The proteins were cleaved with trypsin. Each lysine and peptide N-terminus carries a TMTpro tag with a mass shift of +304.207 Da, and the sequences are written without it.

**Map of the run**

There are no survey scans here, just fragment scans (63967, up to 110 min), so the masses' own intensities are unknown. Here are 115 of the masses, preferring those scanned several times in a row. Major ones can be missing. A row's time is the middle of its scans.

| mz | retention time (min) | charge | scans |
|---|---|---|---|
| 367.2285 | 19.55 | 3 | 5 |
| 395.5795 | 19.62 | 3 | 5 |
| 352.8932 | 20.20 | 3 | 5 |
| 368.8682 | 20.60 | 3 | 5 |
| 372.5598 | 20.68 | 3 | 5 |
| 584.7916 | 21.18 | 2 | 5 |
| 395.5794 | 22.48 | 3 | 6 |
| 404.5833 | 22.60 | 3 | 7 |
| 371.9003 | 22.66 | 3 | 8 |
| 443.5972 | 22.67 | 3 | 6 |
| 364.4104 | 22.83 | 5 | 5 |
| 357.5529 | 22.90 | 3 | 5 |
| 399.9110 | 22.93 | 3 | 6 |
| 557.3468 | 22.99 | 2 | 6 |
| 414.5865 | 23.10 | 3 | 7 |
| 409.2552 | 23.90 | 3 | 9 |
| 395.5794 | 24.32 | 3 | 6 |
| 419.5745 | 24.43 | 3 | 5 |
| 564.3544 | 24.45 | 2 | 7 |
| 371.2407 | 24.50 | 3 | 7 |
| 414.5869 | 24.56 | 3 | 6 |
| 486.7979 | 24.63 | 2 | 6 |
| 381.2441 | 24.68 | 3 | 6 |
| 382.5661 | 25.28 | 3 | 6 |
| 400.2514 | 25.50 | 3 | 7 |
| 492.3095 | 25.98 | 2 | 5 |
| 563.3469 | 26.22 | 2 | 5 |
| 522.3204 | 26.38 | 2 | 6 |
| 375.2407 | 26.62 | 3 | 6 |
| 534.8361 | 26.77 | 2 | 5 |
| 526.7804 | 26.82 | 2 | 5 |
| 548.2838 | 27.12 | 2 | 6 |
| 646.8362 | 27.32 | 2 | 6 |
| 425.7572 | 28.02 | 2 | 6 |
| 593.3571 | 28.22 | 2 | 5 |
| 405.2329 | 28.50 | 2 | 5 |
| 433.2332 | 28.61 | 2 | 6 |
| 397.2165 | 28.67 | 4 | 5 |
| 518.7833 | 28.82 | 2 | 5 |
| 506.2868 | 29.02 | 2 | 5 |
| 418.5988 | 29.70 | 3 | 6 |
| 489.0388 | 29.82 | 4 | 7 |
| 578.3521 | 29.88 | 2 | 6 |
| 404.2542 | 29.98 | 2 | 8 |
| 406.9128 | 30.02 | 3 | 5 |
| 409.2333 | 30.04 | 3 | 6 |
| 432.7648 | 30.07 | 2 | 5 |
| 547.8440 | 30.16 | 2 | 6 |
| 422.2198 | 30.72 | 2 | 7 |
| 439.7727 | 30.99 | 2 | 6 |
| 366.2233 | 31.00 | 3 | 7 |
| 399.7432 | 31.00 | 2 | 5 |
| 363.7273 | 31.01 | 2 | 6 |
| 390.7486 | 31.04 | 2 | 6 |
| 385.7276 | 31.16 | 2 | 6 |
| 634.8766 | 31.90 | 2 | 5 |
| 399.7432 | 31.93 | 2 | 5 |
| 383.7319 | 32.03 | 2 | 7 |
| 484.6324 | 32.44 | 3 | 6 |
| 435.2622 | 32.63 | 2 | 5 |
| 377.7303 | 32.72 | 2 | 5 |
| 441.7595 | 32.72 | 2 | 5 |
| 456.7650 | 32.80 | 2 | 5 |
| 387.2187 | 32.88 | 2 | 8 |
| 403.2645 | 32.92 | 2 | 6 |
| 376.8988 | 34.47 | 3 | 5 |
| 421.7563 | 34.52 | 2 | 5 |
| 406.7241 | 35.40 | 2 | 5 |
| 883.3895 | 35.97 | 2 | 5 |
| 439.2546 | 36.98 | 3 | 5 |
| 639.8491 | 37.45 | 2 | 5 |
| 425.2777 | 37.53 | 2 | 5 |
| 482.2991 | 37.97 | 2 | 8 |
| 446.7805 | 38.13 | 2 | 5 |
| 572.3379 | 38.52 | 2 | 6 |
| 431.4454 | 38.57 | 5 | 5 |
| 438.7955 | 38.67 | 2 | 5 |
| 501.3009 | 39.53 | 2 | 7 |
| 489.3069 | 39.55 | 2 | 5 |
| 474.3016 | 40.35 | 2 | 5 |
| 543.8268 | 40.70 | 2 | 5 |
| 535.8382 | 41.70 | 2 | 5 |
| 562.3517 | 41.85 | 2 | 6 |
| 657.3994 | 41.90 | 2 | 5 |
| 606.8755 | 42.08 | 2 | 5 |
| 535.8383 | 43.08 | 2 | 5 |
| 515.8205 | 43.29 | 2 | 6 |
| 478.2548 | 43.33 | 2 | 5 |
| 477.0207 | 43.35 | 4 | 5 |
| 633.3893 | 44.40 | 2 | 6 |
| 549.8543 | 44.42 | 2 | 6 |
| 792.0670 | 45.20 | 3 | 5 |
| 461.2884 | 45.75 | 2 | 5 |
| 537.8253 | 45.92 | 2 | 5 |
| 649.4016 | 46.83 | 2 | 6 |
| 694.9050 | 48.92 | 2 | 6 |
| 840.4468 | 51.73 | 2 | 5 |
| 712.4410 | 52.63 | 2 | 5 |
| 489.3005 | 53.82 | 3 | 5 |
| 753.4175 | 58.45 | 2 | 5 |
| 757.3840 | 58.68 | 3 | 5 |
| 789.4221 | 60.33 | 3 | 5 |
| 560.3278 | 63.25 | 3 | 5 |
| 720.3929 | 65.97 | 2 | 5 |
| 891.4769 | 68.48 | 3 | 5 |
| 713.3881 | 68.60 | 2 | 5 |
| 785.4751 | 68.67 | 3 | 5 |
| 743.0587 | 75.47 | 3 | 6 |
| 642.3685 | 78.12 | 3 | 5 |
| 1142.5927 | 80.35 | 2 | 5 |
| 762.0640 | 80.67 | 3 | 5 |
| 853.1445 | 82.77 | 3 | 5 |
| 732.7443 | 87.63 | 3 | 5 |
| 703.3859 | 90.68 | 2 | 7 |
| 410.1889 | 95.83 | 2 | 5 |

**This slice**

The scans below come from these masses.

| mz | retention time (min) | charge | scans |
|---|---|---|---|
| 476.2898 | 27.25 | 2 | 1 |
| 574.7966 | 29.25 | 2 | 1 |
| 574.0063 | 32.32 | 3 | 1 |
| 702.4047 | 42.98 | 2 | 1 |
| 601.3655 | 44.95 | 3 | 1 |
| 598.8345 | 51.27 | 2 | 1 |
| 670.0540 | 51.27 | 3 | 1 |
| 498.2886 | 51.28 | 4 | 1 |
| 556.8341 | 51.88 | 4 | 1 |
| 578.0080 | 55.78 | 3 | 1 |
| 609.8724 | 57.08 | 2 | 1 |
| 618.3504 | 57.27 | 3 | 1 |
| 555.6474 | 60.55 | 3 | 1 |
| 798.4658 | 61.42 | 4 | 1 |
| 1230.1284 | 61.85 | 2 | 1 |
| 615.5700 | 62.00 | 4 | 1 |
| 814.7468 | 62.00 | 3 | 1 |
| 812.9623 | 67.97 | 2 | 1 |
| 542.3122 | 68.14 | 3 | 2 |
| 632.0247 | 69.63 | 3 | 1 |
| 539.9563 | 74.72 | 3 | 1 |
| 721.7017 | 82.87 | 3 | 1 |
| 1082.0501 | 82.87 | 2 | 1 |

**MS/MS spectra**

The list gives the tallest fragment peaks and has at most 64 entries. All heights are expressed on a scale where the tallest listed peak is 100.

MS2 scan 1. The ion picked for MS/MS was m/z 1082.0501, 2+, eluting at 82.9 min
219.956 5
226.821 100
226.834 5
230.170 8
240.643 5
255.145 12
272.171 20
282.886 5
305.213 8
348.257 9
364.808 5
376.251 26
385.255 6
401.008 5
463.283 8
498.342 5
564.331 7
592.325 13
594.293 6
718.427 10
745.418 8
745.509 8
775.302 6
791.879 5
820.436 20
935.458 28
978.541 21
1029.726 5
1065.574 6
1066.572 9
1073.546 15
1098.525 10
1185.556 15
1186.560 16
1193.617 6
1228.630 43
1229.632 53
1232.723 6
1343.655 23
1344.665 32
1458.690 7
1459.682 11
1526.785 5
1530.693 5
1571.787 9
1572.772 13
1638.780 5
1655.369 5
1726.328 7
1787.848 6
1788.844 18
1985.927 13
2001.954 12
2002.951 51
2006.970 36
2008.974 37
Possible peptides:
  ASELDDYSPYGYLLPR (0.99)
Peak assignments: 1229.632 (y10 isotope) | 1228.630 (y10) | 1344.665 (y11 isotope) | 935.458 (b6) | 376.251 (b1) | 1343.655 (y11) | 978.541 (y8) | 272.171 (y2) | 820.436 (b5) | 1186.560 (b8 isotope) | 1073.546 (p-NH3++) | 1185.556 (b8) | 592.325 (b3) | 255.145 (y2-NH3) | 1459.682 (y12 isotope) | 1098.525 (b7) | 718.427 (y6) | 348.257 (a1) | 463.283 (b2) | 305.213 (intact tag) | 1458.690 (y12) | 564.331 (a3) | 594.293 (internal-PYGYL) | 1787.848 (y15) | 1065.574 (y9) | 385.255 (y3) | 498.342 (y4)

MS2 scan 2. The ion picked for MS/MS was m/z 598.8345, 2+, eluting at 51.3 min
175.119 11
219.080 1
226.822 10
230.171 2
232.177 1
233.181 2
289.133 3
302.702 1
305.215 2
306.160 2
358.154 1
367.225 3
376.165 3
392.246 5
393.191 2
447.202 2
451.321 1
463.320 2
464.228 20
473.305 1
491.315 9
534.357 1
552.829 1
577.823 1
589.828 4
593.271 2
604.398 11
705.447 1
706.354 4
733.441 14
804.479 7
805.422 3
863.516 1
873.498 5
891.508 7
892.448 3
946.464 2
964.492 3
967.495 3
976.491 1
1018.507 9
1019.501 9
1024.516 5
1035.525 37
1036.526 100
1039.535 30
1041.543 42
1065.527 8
Possible peptides:
  SVIEASMR (0.99)
Peak assignments: 464.228 (y4) | 733.441 (b4) | 175.119 (y1) | 604.398 (b3) | 491.315 (b2) | 891.508 (b6) | 804.479 (b5) | 392.246 (b1) | 873.498 (b6-H2O) | 589.828 (p-H2O++) | 706.354 (y6) | 376.165 (y3-NH3) | 289.133 (y2-NH3) | 805.422 (y7) | 305.215 (intact tag) | 593.271 (y5) | 393.191 (y3) | 306.160 (y2) | 447.202 (y4-NH3) | 463.320 (a2) | 863.516 (a6) | 705.447 (a4) | 473.305 (b2-H2O)

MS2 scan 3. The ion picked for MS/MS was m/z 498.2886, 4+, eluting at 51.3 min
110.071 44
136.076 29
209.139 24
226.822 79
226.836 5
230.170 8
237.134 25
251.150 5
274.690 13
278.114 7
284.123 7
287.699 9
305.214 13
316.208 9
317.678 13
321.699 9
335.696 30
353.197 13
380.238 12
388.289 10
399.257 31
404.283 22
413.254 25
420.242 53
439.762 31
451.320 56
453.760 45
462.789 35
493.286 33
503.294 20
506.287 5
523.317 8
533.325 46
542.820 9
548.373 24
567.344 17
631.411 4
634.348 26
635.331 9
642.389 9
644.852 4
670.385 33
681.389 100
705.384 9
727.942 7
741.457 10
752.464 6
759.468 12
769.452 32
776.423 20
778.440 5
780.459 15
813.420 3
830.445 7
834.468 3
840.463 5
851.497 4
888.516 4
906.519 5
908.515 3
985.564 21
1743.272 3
Possible peptides:
  DIHVHVPEGAT[Dehydrated]PK (0.90)
Peak assignments: 451.320 (y1) | 420.242 (b1) | 533.325 (b2) | 453.760 (b5++) | 110.071 (imm(H)) | 670.385 (b3) | 493.286 (y7++) | 769.452 (b4) | 335.696 (b3++) | 237.134 (internal-HV) | 209.139 (internal-HV-CO) | 548.373 (y2) | 985.564 (y7) | 503.294 (b6++) | 274.690 (y2++) | 305.214 (intact tag) | 380.238 (y5++) | 759.468 (y5) | 741.457 (y5-H2O) | 642.389 (a3) | 542.820 (y8++) | 316.208 (y3++) | 284.123 (internal-PEG) | 251.150 (internal-IH) | 906.519 (b5) | 631.411 (y3) | 888.516 (y6) | 644.852 (b9++)

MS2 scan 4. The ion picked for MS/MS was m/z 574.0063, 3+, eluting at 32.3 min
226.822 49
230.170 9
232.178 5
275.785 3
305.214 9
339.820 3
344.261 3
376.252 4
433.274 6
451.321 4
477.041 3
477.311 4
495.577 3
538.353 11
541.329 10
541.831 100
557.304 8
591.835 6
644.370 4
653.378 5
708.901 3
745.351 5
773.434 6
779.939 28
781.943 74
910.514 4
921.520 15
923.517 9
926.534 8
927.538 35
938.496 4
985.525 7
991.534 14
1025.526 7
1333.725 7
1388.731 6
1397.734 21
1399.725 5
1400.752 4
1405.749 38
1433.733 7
Possible peptides:
  QSKDDSK (0.65)
Peak assignments: 538.353 (y2) | 305.214 (intact tag) | 433.274 (b1) | 591.835 (b5++) | 653.378 (y3) | 451.321 (y1) | 644.370 (y6++)

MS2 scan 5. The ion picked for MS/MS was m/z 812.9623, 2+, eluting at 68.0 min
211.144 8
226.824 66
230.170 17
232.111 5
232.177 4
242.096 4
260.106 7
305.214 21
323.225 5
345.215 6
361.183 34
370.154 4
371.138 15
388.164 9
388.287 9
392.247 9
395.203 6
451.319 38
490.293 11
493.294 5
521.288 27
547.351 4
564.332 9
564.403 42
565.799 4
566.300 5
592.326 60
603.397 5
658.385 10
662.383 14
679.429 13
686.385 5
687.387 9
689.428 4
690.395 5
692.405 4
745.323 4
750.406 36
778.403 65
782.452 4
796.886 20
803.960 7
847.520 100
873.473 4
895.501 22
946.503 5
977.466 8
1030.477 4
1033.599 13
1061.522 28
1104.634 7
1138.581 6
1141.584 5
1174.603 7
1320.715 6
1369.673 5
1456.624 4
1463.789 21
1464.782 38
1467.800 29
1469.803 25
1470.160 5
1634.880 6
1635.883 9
Possible peptides:
  SEAWPADLK (0.99)
Peak assignments: 847.520 (y5) | 778.403 (b4) | 592.326 (b3) | 564.403 (y2) | 451.319 (y1) | 750.406 (a4) | 1061.522 (b7) | 521.288 (b2) | 305.214 (intact tag) | 1033.599 (y6) | 679.429 (y3) | 564.332 (a3) | 392.247 (b1) | 803.960 (p-H2O++) | 1104.634 (y7) | 1174.603 (b8) | 493.294 (a2)

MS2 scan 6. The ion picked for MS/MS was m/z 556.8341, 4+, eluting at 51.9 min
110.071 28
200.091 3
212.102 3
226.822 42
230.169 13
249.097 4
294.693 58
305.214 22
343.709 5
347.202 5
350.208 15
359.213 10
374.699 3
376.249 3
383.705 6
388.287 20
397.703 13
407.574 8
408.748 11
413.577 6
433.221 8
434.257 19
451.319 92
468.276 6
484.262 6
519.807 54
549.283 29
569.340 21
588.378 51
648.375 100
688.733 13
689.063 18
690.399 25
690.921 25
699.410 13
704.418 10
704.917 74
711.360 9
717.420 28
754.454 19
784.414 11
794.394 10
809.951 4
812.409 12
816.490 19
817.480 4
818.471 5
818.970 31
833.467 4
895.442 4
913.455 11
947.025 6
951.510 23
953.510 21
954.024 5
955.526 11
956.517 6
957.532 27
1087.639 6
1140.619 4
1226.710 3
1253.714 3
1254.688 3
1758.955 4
Possible peptides:
  EN[Deamidated]GKVTGIVEHK (0.99)
Peak assignments: 648.375 (b7++) | 451.319 (y1) | 704.917 (b8++) | 294.693 (y2++) | 519.807 (b4++) | 588.378 (y2) | 818.970 (b10++) | 549.283 (b2) | 717.420 (y3) | 110.071 (imm(H)) | 305.214 (intact tag) | 569.340 (b5++) | 754.454 (b9++) | 816.490 (y4) | 434.257 (b1) | 350.208 (y3-H2O++) | 699.410 (y3-H2O) | 408.748 (y4++) | 359.213 (y3++) | 1087.639 (y7)

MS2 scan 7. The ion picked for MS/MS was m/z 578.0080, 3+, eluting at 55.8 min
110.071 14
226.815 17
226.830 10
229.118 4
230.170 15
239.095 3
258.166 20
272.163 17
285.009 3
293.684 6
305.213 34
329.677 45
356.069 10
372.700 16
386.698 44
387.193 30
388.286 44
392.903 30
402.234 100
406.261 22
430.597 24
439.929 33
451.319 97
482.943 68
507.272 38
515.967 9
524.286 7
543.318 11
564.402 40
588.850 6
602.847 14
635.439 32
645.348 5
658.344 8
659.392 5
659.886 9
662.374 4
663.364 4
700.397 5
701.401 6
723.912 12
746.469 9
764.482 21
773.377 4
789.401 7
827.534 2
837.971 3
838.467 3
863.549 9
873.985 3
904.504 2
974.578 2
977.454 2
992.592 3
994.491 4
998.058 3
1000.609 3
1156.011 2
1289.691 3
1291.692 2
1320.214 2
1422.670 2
Possible peptides: unknown

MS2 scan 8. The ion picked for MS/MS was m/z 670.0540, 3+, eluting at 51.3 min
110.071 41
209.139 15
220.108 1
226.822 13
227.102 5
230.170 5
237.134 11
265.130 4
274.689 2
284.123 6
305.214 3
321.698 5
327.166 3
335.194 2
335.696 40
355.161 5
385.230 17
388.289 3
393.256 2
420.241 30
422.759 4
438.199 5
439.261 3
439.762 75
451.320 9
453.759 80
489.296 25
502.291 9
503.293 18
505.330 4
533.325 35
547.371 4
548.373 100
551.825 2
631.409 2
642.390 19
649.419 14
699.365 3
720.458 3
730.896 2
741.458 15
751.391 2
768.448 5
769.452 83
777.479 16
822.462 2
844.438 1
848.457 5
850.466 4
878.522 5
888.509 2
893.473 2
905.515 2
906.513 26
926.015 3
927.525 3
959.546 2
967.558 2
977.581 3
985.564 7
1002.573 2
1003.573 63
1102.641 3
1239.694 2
Against scan 3, the neutral mass is about 18.01 Da heavier. Shared peaks include scan 3's b3++, b4, b5, b5++, b6++, y1, y2 and y2++. Moved by the same mass, divided by the ion's charge: scan 3's y3 to 649.419, y5 to 777.479, y7 to 1003.573, y7++ to 502.291.
Possible peptides:
  DIHVHVPEGATPK (0.99)
Peak assignments: 548.373 (y2) | 769.452 (b4) | 453.759 (b5++) | 1003.573 (y7) | 110.071 (imm(H)) | 335.696 (b3++) | 533.325 (b2) | 420.241 (b1) | 906.513 (b5) | 642.390 (a3) | 503.293 (b6++) | 385.230 (b4++) | 777.479 (y5) | 741.458 (a4) | 209.139 (internal-HV-CO) | 649.419 (y3) | 237.134 (internal-HV) | 451.320 (y1) | 502.291 (y7++) | 985.564 (y7-H2O) | 284.123 (internal-PEG) | 355.161 (internal-PEGA) | 878.522 (a5) | 227.102 (internal-PE) | 505.330 (a2) | 720.458 (y4) | 1102.641 (b7) | 327.166 (internal-GATP) | 305.214 (intact tag) | 551.825 (b7++) | 274.689 (y2++) | 1239.694 (y9) | 631.409 (y3-H2O) | 730.896 (b11++) | 888.509 (b5-H2O)

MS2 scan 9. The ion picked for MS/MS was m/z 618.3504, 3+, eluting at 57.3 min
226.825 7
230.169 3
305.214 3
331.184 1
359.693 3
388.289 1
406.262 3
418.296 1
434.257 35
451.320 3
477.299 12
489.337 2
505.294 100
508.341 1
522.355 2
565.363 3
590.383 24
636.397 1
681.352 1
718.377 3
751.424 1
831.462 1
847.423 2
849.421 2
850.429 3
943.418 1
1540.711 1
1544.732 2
Possible peptides:
  GANNGLASLDAGGK (0.90)
Peak assignments: 718.377 (b5) | 451.320 (y1) | 565.363 (y3) | 305.214 (intact tag) | 831.462 (b6) | 751.424 (y5) | 508.341 (y2) | 636.397 (y4)

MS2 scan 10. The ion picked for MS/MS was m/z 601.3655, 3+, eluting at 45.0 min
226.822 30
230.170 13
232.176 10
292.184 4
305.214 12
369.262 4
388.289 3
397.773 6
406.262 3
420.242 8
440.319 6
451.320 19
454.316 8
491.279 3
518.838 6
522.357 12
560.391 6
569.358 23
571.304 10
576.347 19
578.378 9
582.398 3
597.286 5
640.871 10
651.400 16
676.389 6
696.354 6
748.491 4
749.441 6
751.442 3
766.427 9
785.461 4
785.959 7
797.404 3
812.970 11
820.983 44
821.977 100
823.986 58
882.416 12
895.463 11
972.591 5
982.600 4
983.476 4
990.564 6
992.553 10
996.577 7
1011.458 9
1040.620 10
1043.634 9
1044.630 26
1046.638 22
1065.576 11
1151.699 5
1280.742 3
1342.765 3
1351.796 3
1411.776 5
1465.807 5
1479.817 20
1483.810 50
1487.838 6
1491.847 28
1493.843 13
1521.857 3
Possible peptides:
  KGIEDEAK (0.99)
Peak assignments: 576.347 (b5++) | 451.320 (y1) | 651.400 (y3) | 305.214 (intact tag) | 522.357 (y2) | 1065.576 (y7) | 895.463 (y5) | 640.871 (b6++) | 766.427 (y4) | 454.316 (b3++) | 676.389 (b7++) | 397.773 (b2++) | 518.838 (b4++) | 1151.699 (b5) | 369.262 (b1++) | 1280.742 (b6)

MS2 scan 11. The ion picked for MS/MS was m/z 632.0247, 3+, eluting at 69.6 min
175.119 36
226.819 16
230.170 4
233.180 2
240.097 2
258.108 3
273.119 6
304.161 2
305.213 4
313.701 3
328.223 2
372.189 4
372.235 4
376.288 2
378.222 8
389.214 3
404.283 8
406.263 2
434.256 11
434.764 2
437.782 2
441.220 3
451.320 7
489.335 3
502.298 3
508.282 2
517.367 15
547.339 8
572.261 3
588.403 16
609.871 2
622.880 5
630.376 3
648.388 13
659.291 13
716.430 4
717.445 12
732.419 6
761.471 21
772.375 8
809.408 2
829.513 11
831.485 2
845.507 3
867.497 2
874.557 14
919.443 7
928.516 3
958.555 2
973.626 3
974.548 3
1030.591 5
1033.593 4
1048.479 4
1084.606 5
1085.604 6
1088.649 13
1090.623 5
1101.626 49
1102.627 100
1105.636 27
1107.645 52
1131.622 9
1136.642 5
Possible peptides:
  IAHELM[Oxidation]ADLEK (0.90)
Peak assignments: 378.222 (b4++) | 451.320 (y1) | 305.213 (intact tag) | 313.701 (b3++) | 489.335 (b2) | 434.764 (b5++) | 508.282 (b6++)
Likely interfering peptide: VLAEQEFLSMHER [z=3] - 175.119 (y1) | 304.161 (y2) | 441.220 (y3) | 517.367 (b2) | 572.261 (y4) | 588.403 (b3) | 659.291 (y5) | 717.445 (b4) | 772.375 (y6) | 845.507 (b5) | 919.443 (y7) | 974.548 (b6)

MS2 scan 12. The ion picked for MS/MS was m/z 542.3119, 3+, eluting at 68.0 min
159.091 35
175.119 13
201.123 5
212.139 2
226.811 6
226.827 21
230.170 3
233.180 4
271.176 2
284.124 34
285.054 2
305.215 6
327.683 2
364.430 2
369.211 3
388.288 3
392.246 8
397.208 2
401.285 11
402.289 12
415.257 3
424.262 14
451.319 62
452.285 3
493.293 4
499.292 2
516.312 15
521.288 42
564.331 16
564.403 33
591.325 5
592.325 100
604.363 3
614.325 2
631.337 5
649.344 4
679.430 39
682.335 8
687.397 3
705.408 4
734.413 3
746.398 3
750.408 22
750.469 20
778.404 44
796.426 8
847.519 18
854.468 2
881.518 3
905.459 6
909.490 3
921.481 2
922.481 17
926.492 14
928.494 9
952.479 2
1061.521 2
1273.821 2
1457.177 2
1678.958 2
The same neutral mass as scan 5, in a different charge state and at about the same time. Recurring here: scan 5's b2, b3, b4, b7, y1, y2, y3 and y5.
Possible peptides:
  SEAWPADLK (0.99)
Peak assignments: 592.325 (b3) | 451.319 (y1) | 778.404 (b4) | 521.288 (b2) | 679.430 (y3) | 159.091 (imm(W)) | 284.124 (internal-PAD) | 564.403 (y2) | 750.408 (a4) | 750.469 (y4) | 847.519 (y5) | 564.331 (a3) | 424.262 (y5++) | 392.246 (b1) | 305.215 (intact tag) | 493.293 (a2) | 415.257 (y5-H2O++) | 1061.521 (b7) | 397.208 (internal-PADL)

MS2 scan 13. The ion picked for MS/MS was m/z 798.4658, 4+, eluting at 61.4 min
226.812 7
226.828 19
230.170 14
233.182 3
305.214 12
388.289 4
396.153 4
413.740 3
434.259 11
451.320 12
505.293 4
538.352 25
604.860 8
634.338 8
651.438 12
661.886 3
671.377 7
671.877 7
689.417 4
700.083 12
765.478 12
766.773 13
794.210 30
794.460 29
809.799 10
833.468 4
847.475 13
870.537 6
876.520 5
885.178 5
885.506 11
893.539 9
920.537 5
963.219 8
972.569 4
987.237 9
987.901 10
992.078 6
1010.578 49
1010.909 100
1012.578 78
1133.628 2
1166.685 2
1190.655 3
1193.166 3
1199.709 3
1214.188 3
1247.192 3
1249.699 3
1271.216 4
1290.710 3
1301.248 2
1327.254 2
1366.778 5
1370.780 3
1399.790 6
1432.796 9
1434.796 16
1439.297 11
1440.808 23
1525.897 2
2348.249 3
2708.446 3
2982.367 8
Possible peptides:
  EAEAAKNETLKAEQNLSK (0.99)
Peak assignments: 794.210 (p-NH3++++) | 794.460 (p-NH3++++ isotope) | 538.352 (y2) | 1434.796 (b8-NH3) | 766.773 (b13+++) | 847.475 (b15+++) | 700.083 (b11+++) | 305.214 (intact tag) | 765.478 (y4) | 651.438 (y3) | 451.320 (y1) | 434.259 (b1) | 885.506 (b16+++ isotope) | 893.539 (y5) | 604.860 (b6++) | 634.338 (b3) | 870.537 (y10++) | 992.078 (y12++) | 885.178 (b16+++) | 876.520 (y5-NH3) | 833.468 (b10++) | 505.293 (b2) | 1370.780 (b17++) | 1199.709 (y13-NH3++) | 661.886 (b7++) | 1327.254 (b16++) | 1525.897 (y8)

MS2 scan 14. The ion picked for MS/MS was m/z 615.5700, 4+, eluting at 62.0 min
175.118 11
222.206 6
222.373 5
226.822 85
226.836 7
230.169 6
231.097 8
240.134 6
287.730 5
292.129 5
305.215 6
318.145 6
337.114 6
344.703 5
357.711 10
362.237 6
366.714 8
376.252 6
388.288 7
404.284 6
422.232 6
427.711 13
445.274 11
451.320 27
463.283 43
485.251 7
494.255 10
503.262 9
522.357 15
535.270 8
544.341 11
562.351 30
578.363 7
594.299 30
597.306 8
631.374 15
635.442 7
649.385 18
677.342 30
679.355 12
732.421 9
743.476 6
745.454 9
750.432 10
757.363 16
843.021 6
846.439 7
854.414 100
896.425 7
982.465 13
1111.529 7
Possible peptides:
  GTVSTESGVLNQQPYGFNTR (0.99)
Peak assignments: 854.414 (y7) | 463.283 (b2) | 594.299 (y5) | 562.351 (b3) | 649.385 (b4) | 757.363 (y6) | 631.374 (b4-H2O) | 427.711 (y7++) | 982.465 (y8) | 544.341 (b3-H2O) | 175.118 (y1) | 445.274 (b2-H2O) | 750.432 (b5) | 732.421 (b5-H2O) | 231.097 (internal-TE) | 362.237 (b1) | 305.215 (intact tag) | 318.145 (internal-PYG)

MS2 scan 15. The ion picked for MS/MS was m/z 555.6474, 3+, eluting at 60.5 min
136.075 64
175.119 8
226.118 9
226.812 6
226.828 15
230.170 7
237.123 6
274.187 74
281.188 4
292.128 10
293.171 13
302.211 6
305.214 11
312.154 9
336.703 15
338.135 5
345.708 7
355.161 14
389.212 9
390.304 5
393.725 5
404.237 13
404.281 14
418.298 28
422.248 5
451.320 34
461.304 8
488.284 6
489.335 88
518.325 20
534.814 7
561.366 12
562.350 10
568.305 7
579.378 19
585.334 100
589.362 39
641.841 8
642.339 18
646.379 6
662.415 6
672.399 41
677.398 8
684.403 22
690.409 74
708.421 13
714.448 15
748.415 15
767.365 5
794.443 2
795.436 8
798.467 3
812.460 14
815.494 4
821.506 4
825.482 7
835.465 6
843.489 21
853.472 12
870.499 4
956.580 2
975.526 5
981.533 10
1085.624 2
Possible peptides:
  VGGATYQVPVDVR (0.99)
Peak assignments: 585.334 (y5) | 690.409 (b5) | 274.187 (y2) | 136.075 (imm(Y)) | 672.399 (b5-H2O) | 589.362 (b4) | 684.403 (y6) | 518.325 (b3) | 812.460 (y7) | 404.281 (b1) | 293.171 (y5++) | 561.366 (a4) | 853.472 (b6) | 305.214 (intact tag) | 981.533 (b7) | 292.128 (internal-YQ) | 312.154 (internal-PVD) | 389.212 (y3) | 175.119 (y1) | 795.436 (y7-NH3) | 461.304 (b2) | 568.305 (y5-NH3) | 825.482 (a6) | 488.284 (y4) | 662.415 (a5) | 835.465 (b6-H2O) | 975.526 (y8) | 794.443 (y7-H2O)

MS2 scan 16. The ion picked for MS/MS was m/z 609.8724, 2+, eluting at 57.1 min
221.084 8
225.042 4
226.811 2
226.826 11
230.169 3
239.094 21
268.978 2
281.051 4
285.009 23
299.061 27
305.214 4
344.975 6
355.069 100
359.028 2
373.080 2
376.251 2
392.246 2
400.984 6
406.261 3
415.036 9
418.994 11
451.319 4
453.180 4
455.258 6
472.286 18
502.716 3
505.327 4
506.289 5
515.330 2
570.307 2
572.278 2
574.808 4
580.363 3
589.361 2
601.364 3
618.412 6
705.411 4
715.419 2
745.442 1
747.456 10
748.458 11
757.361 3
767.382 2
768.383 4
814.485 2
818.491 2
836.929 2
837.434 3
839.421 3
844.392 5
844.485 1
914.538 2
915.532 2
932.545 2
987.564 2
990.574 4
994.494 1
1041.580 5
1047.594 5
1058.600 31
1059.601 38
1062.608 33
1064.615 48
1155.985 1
Possible peptides:
  TVLEPSLR (0.90)
Peak assignments: 472.286 (y4) | 747.456 (b4) | 618.412 (b3) | 455.258 (y4-NH3) | 505.327 (b2) | 305.214 (intact tag) | 406.261 (b1)

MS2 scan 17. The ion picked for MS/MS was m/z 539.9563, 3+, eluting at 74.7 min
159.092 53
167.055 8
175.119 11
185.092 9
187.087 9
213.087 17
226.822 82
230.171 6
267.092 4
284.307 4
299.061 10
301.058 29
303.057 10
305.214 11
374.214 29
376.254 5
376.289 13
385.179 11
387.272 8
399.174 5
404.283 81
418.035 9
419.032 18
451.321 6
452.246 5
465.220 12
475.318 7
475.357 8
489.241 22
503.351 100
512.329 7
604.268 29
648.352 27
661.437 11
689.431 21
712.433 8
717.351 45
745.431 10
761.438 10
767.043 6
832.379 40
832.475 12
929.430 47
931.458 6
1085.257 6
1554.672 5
Possible peptides:
  VVWPDLDDAQR (0.99)
Peak assignments: 503.351 (b2) | 404.283 (b1) | 159.092 (imm(W)) | 929.430 (y8) | 717.351 (y6) | 832.379 (y7) | 374.214 (y3) | 604.268 (y5) | 489.241 (y4) | 689.431 (b3) | 213.087 (internal-PD) | 376.289 (a1) | 465.220 (y8++) | 305.214 (intact tag) | 175.119 (y1) | 661.437 (a3) | 185.092 (internal-PD-CO) | 475.357 (a2)

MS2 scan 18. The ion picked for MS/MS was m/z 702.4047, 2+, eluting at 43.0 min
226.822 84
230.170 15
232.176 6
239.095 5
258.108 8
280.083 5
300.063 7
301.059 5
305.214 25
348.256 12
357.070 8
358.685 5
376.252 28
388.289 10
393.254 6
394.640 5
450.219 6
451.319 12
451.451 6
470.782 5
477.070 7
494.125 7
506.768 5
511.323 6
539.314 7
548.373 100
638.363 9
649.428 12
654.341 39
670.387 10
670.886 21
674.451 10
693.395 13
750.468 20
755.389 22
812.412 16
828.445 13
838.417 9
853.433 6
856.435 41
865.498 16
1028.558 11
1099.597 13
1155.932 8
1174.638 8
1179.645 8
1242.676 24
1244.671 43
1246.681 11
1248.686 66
Possible peptides:
  AYDTTPK (0.99)
Peak assignments: 548.373 (y2) | 856.435 (b5) | 654.341 (b3) | 376.252 (b1) | 305.214 (intact tag) | 755.389 (b4) | 750.468 (y4) | 865.498 (y5) | 828.445 (a5) | 693.395 (p-H2O++) | 348.256 (a1) | 451.319 (y1) | 1028.558 (y6) | 539.314 (b2) | 511.323 (a2)

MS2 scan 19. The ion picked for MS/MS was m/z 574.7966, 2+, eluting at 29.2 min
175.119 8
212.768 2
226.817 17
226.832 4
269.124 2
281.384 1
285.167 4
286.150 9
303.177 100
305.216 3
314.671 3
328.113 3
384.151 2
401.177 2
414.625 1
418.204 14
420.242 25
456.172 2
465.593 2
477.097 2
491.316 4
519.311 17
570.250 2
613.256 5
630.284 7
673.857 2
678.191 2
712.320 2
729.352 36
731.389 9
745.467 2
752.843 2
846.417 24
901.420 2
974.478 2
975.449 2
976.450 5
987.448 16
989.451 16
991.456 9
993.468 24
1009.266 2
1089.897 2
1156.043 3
Possible peptides:
  DVPDDQR (0.98)
Peak assignments: 303.177 (y2) | 729.352 (y6) | 420.242 (b1) | 846.417 (b5) | 519.311 (b2) | 418.204 (y3) | 286.150 (y2-NH3) | 731.389 (b4) | 175.119 (y1) | 630.284 (y5) | 613.256 (y5-NH3) | 491.316 (a2) | 285.167 (y2-H2O) | 328.113 (internal-PDD) | 305.216 (intact tag) | 456.172 (internal-PDDQ) | 974.478 (b6) | 712.320 (y6-NH3) | 401.177 (y3-NH3)

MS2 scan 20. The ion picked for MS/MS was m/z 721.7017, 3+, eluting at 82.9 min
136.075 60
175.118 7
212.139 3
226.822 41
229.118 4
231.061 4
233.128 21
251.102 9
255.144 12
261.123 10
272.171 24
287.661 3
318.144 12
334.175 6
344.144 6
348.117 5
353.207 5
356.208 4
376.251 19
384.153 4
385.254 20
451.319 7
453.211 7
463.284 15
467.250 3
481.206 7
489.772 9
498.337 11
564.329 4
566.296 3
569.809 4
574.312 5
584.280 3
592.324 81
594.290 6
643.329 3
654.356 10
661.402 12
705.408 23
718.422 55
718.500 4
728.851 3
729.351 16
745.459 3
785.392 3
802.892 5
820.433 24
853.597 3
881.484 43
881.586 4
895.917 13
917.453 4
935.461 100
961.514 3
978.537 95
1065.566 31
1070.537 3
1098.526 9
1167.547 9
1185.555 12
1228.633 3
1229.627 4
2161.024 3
The same neutral mass as scan 1, at another charge and at about the same time. Shared peaks include that scan's b8, y2, y3, y4, y6, y8, y9 and y10.
Possible peptides:
  ASELDDYSPYGYLLPR (0.99)
Peak assignments: 935.461 (b6) | 978.537 (y8) | 592.324 (b3) | 136.075 (imm(Y)) | 718.422 (y6) | 881.484 (y7) | 1065.566 (y9) | 820.433 (b5) | 272.171 (y2) | 705.408 (b4) | 233.128 (internal-PY-CO) | 385.254 (y3) | 376.251 (b1) | 463.284 (b2) | 318.144 (internal-PYG) | 661.402 (y5) | 255.144 (y2-NH3) | 1185.555 (b8) | 498.337 (y4) | 261.123 (internal-PY) | 1167.547 (b8-H2O) | 489.772 (y8++) | 251.102 (internal-YS) | 1098.526 (b7) | 175.118 (y1) | 481.206 (internal-PYGY) | 594.290 (internal-PYGYL) | 334.175 (internal-GYL) | 344.144 (internal-LDD) | 574.312 (b3-H2O) | 231.061 (internal-DD) | 1229.627 (y10 isotope) | 229.118 (internal-LD) | 384.153 (internal-YGY) | 917.453 (b6-H2O) | 564.329 (a3) | 1228.633 (y10) | 961.514 (y8-NH3)

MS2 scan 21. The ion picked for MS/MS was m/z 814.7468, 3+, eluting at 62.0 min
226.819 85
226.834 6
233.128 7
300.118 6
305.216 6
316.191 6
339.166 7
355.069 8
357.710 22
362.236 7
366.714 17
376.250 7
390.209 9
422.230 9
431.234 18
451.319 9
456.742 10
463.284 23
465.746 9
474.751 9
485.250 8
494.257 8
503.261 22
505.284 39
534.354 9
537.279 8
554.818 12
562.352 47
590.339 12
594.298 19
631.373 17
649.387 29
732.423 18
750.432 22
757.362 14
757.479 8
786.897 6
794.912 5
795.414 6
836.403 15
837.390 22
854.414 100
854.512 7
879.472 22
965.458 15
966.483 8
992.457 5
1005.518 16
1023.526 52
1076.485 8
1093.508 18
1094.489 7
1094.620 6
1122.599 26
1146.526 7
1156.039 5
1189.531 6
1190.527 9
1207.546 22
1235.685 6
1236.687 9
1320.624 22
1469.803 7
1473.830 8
Possible peptides:
  GTVSTESGVLNQQ[Ammonia-loss]PYGFNTR (0.40)
  GTVSTESGVLNQ[Ammonia-loss]QPYGFNTR (0.25)
Too few site-determining ions to place the modification firmly.
Peak assignments (first sequence): 854.414 (y7) | 1023.526 (b8) | 562.352 (b3) | 649.387 (b4) | 1122.599 (b9) | 463.284 (b2) | 1207.546 (y10) | 879.472 (b6) | 837.390 (y7-NH3) | 1320.624 (y11) | 750.432 (b5) | 594.298 (y5) | 1093.508 (y9) | 732.423 (b5-H2O) | 631.373 (b4-H2O) | 1005.518 (b8-H2O) | 836.403 (y7-H2O) | 965.458 (y8) | 757.362 (y6) | 390.209 (y3) | 1190.527 (y10-NH3) | 534.354 (a3) | 1236.687 (b10 isotope) | 537.279 (y4) | 1076.485 (y9-NH3) | 362.236 (b1) | 305.216 (intact tag) | 1235.685 (b10) | 1189.531 (y10-H2O)

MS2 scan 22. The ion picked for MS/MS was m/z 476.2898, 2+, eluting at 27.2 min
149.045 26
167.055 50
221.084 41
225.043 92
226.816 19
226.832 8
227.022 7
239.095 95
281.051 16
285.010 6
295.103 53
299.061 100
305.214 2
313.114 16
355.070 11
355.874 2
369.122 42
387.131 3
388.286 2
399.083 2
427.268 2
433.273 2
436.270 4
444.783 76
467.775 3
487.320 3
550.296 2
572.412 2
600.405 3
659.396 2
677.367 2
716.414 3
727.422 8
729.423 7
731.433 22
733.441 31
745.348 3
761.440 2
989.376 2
Possible peptides: unidentified

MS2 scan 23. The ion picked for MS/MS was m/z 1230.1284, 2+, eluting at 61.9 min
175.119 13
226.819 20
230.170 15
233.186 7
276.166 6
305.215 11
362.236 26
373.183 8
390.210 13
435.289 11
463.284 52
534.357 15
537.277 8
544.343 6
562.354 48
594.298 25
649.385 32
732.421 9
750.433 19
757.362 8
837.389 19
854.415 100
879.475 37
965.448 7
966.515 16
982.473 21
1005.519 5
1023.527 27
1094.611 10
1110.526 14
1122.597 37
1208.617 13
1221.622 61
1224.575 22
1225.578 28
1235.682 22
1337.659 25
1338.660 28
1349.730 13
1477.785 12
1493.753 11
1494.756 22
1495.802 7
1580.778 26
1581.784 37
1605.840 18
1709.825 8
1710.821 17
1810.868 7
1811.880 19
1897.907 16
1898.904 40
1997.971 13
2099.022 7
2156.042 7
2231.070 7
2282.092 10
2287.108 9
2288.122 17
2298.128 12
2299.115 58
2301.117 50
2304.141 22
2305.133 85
The same neutral mass as scan 14, in a different charge state and at about the same time. The peaks in common include that scan's b3, b4, b5, y1, y5, y6, y7 and y8.
Possible peptides:
  GTVSTESGVLNQQPYGFNTR (0.99)
Peak assignments: 854.415 (y7) | 1221.622 (p-NH3++) | 463.284 (b2) | 562.354 (b3) | 879.475 (b6) | 1122.597 (b9) | 1581.784 (y14 isotope) | 649.385 (b4) | 1338.660 (y11 isotope) | 1225.578 (y10 isotope) | 1023.527 (b8) | 362.236 (b1) | 1580.778 (y14) | 594.298 (y5) | 1337.659 (y11) | 1224.575 (y10) | 1235.682 (b10) | 982.473 (y8) | 837.389 (y7-NH3) | 750.433 (b5) | 1605.840 (b13) | 1897.907 (y17) | 966.515 (b7) | 534.357 (a3) | 1110.526 (y9) | 390.210 (y3) | 1349.730 (b11) | 175.119 (y1) | 1477.785 (b12) | 1493.753 (y13) | 305.215 (intact tag) | 435.289 (a2) | 732.421 (b5-H2O) | 537.277 (y4) | 1709.825 (y15) | 373.183 (y3-NH3) | 757.362 (y6) | 1810.868 (y16) | 965.448 (y8-NH3) | 544.343 (b3-H2O) | 276.166 (y2) | 1005.519 (b8-H2O)

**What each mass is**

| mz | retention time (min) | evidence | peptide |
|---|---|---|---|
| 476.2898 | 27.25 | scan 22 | no label |
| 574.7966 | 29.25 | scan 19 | DVPDDQR |
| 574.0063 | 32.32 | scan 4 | QSKDDSK (uncertain) |
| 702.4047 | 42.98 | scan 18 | AYDTTPK |
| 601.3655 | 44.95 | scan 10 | KGIEDEAK |
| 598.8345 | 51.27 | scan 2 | SVIEASMR |
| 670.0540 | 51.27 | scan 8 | DIHVHVPEGATPK |
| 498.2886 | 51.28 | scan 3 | DIHVHVPEGAT[Dehydrated]PK |
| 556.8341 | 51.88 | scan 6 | EN[Deamidated]GKVTGIVEHK |
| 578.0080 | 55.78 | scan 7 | no label |
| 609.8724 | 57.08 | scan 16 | TVLEPSLR |
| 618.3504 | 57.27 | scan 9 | GANNGLASLDAGGK |
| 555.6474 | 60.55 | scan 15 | VGGATYQVPVDVR |
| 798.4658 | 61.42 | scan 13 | EAEAAKNETLKAEQNLSK |
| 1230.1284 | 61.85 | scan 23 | GTVSTESGVLNQQPYGFNTR |
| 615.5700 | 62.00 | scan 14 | GTVSTESGVLNQQPYGFNTR |
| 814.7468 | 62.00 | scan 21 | GTVSTESGVLNQQ[Ammonia-loss]PYGFNTR (only a guess) |
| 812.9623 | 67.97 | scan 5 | SEAWPADLK |
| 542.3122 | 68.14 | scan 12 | SEAWPADLK |
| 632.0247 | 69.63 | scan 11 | IAHELM[Oxidation]ADLEK |
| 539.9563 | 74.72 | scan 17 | VVWPDLDDAQR |
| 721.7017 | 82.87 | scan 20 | ASELDDYSPYGYLLPR |
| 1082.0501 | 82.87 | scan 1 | ASELDDYSPYGYLLPR |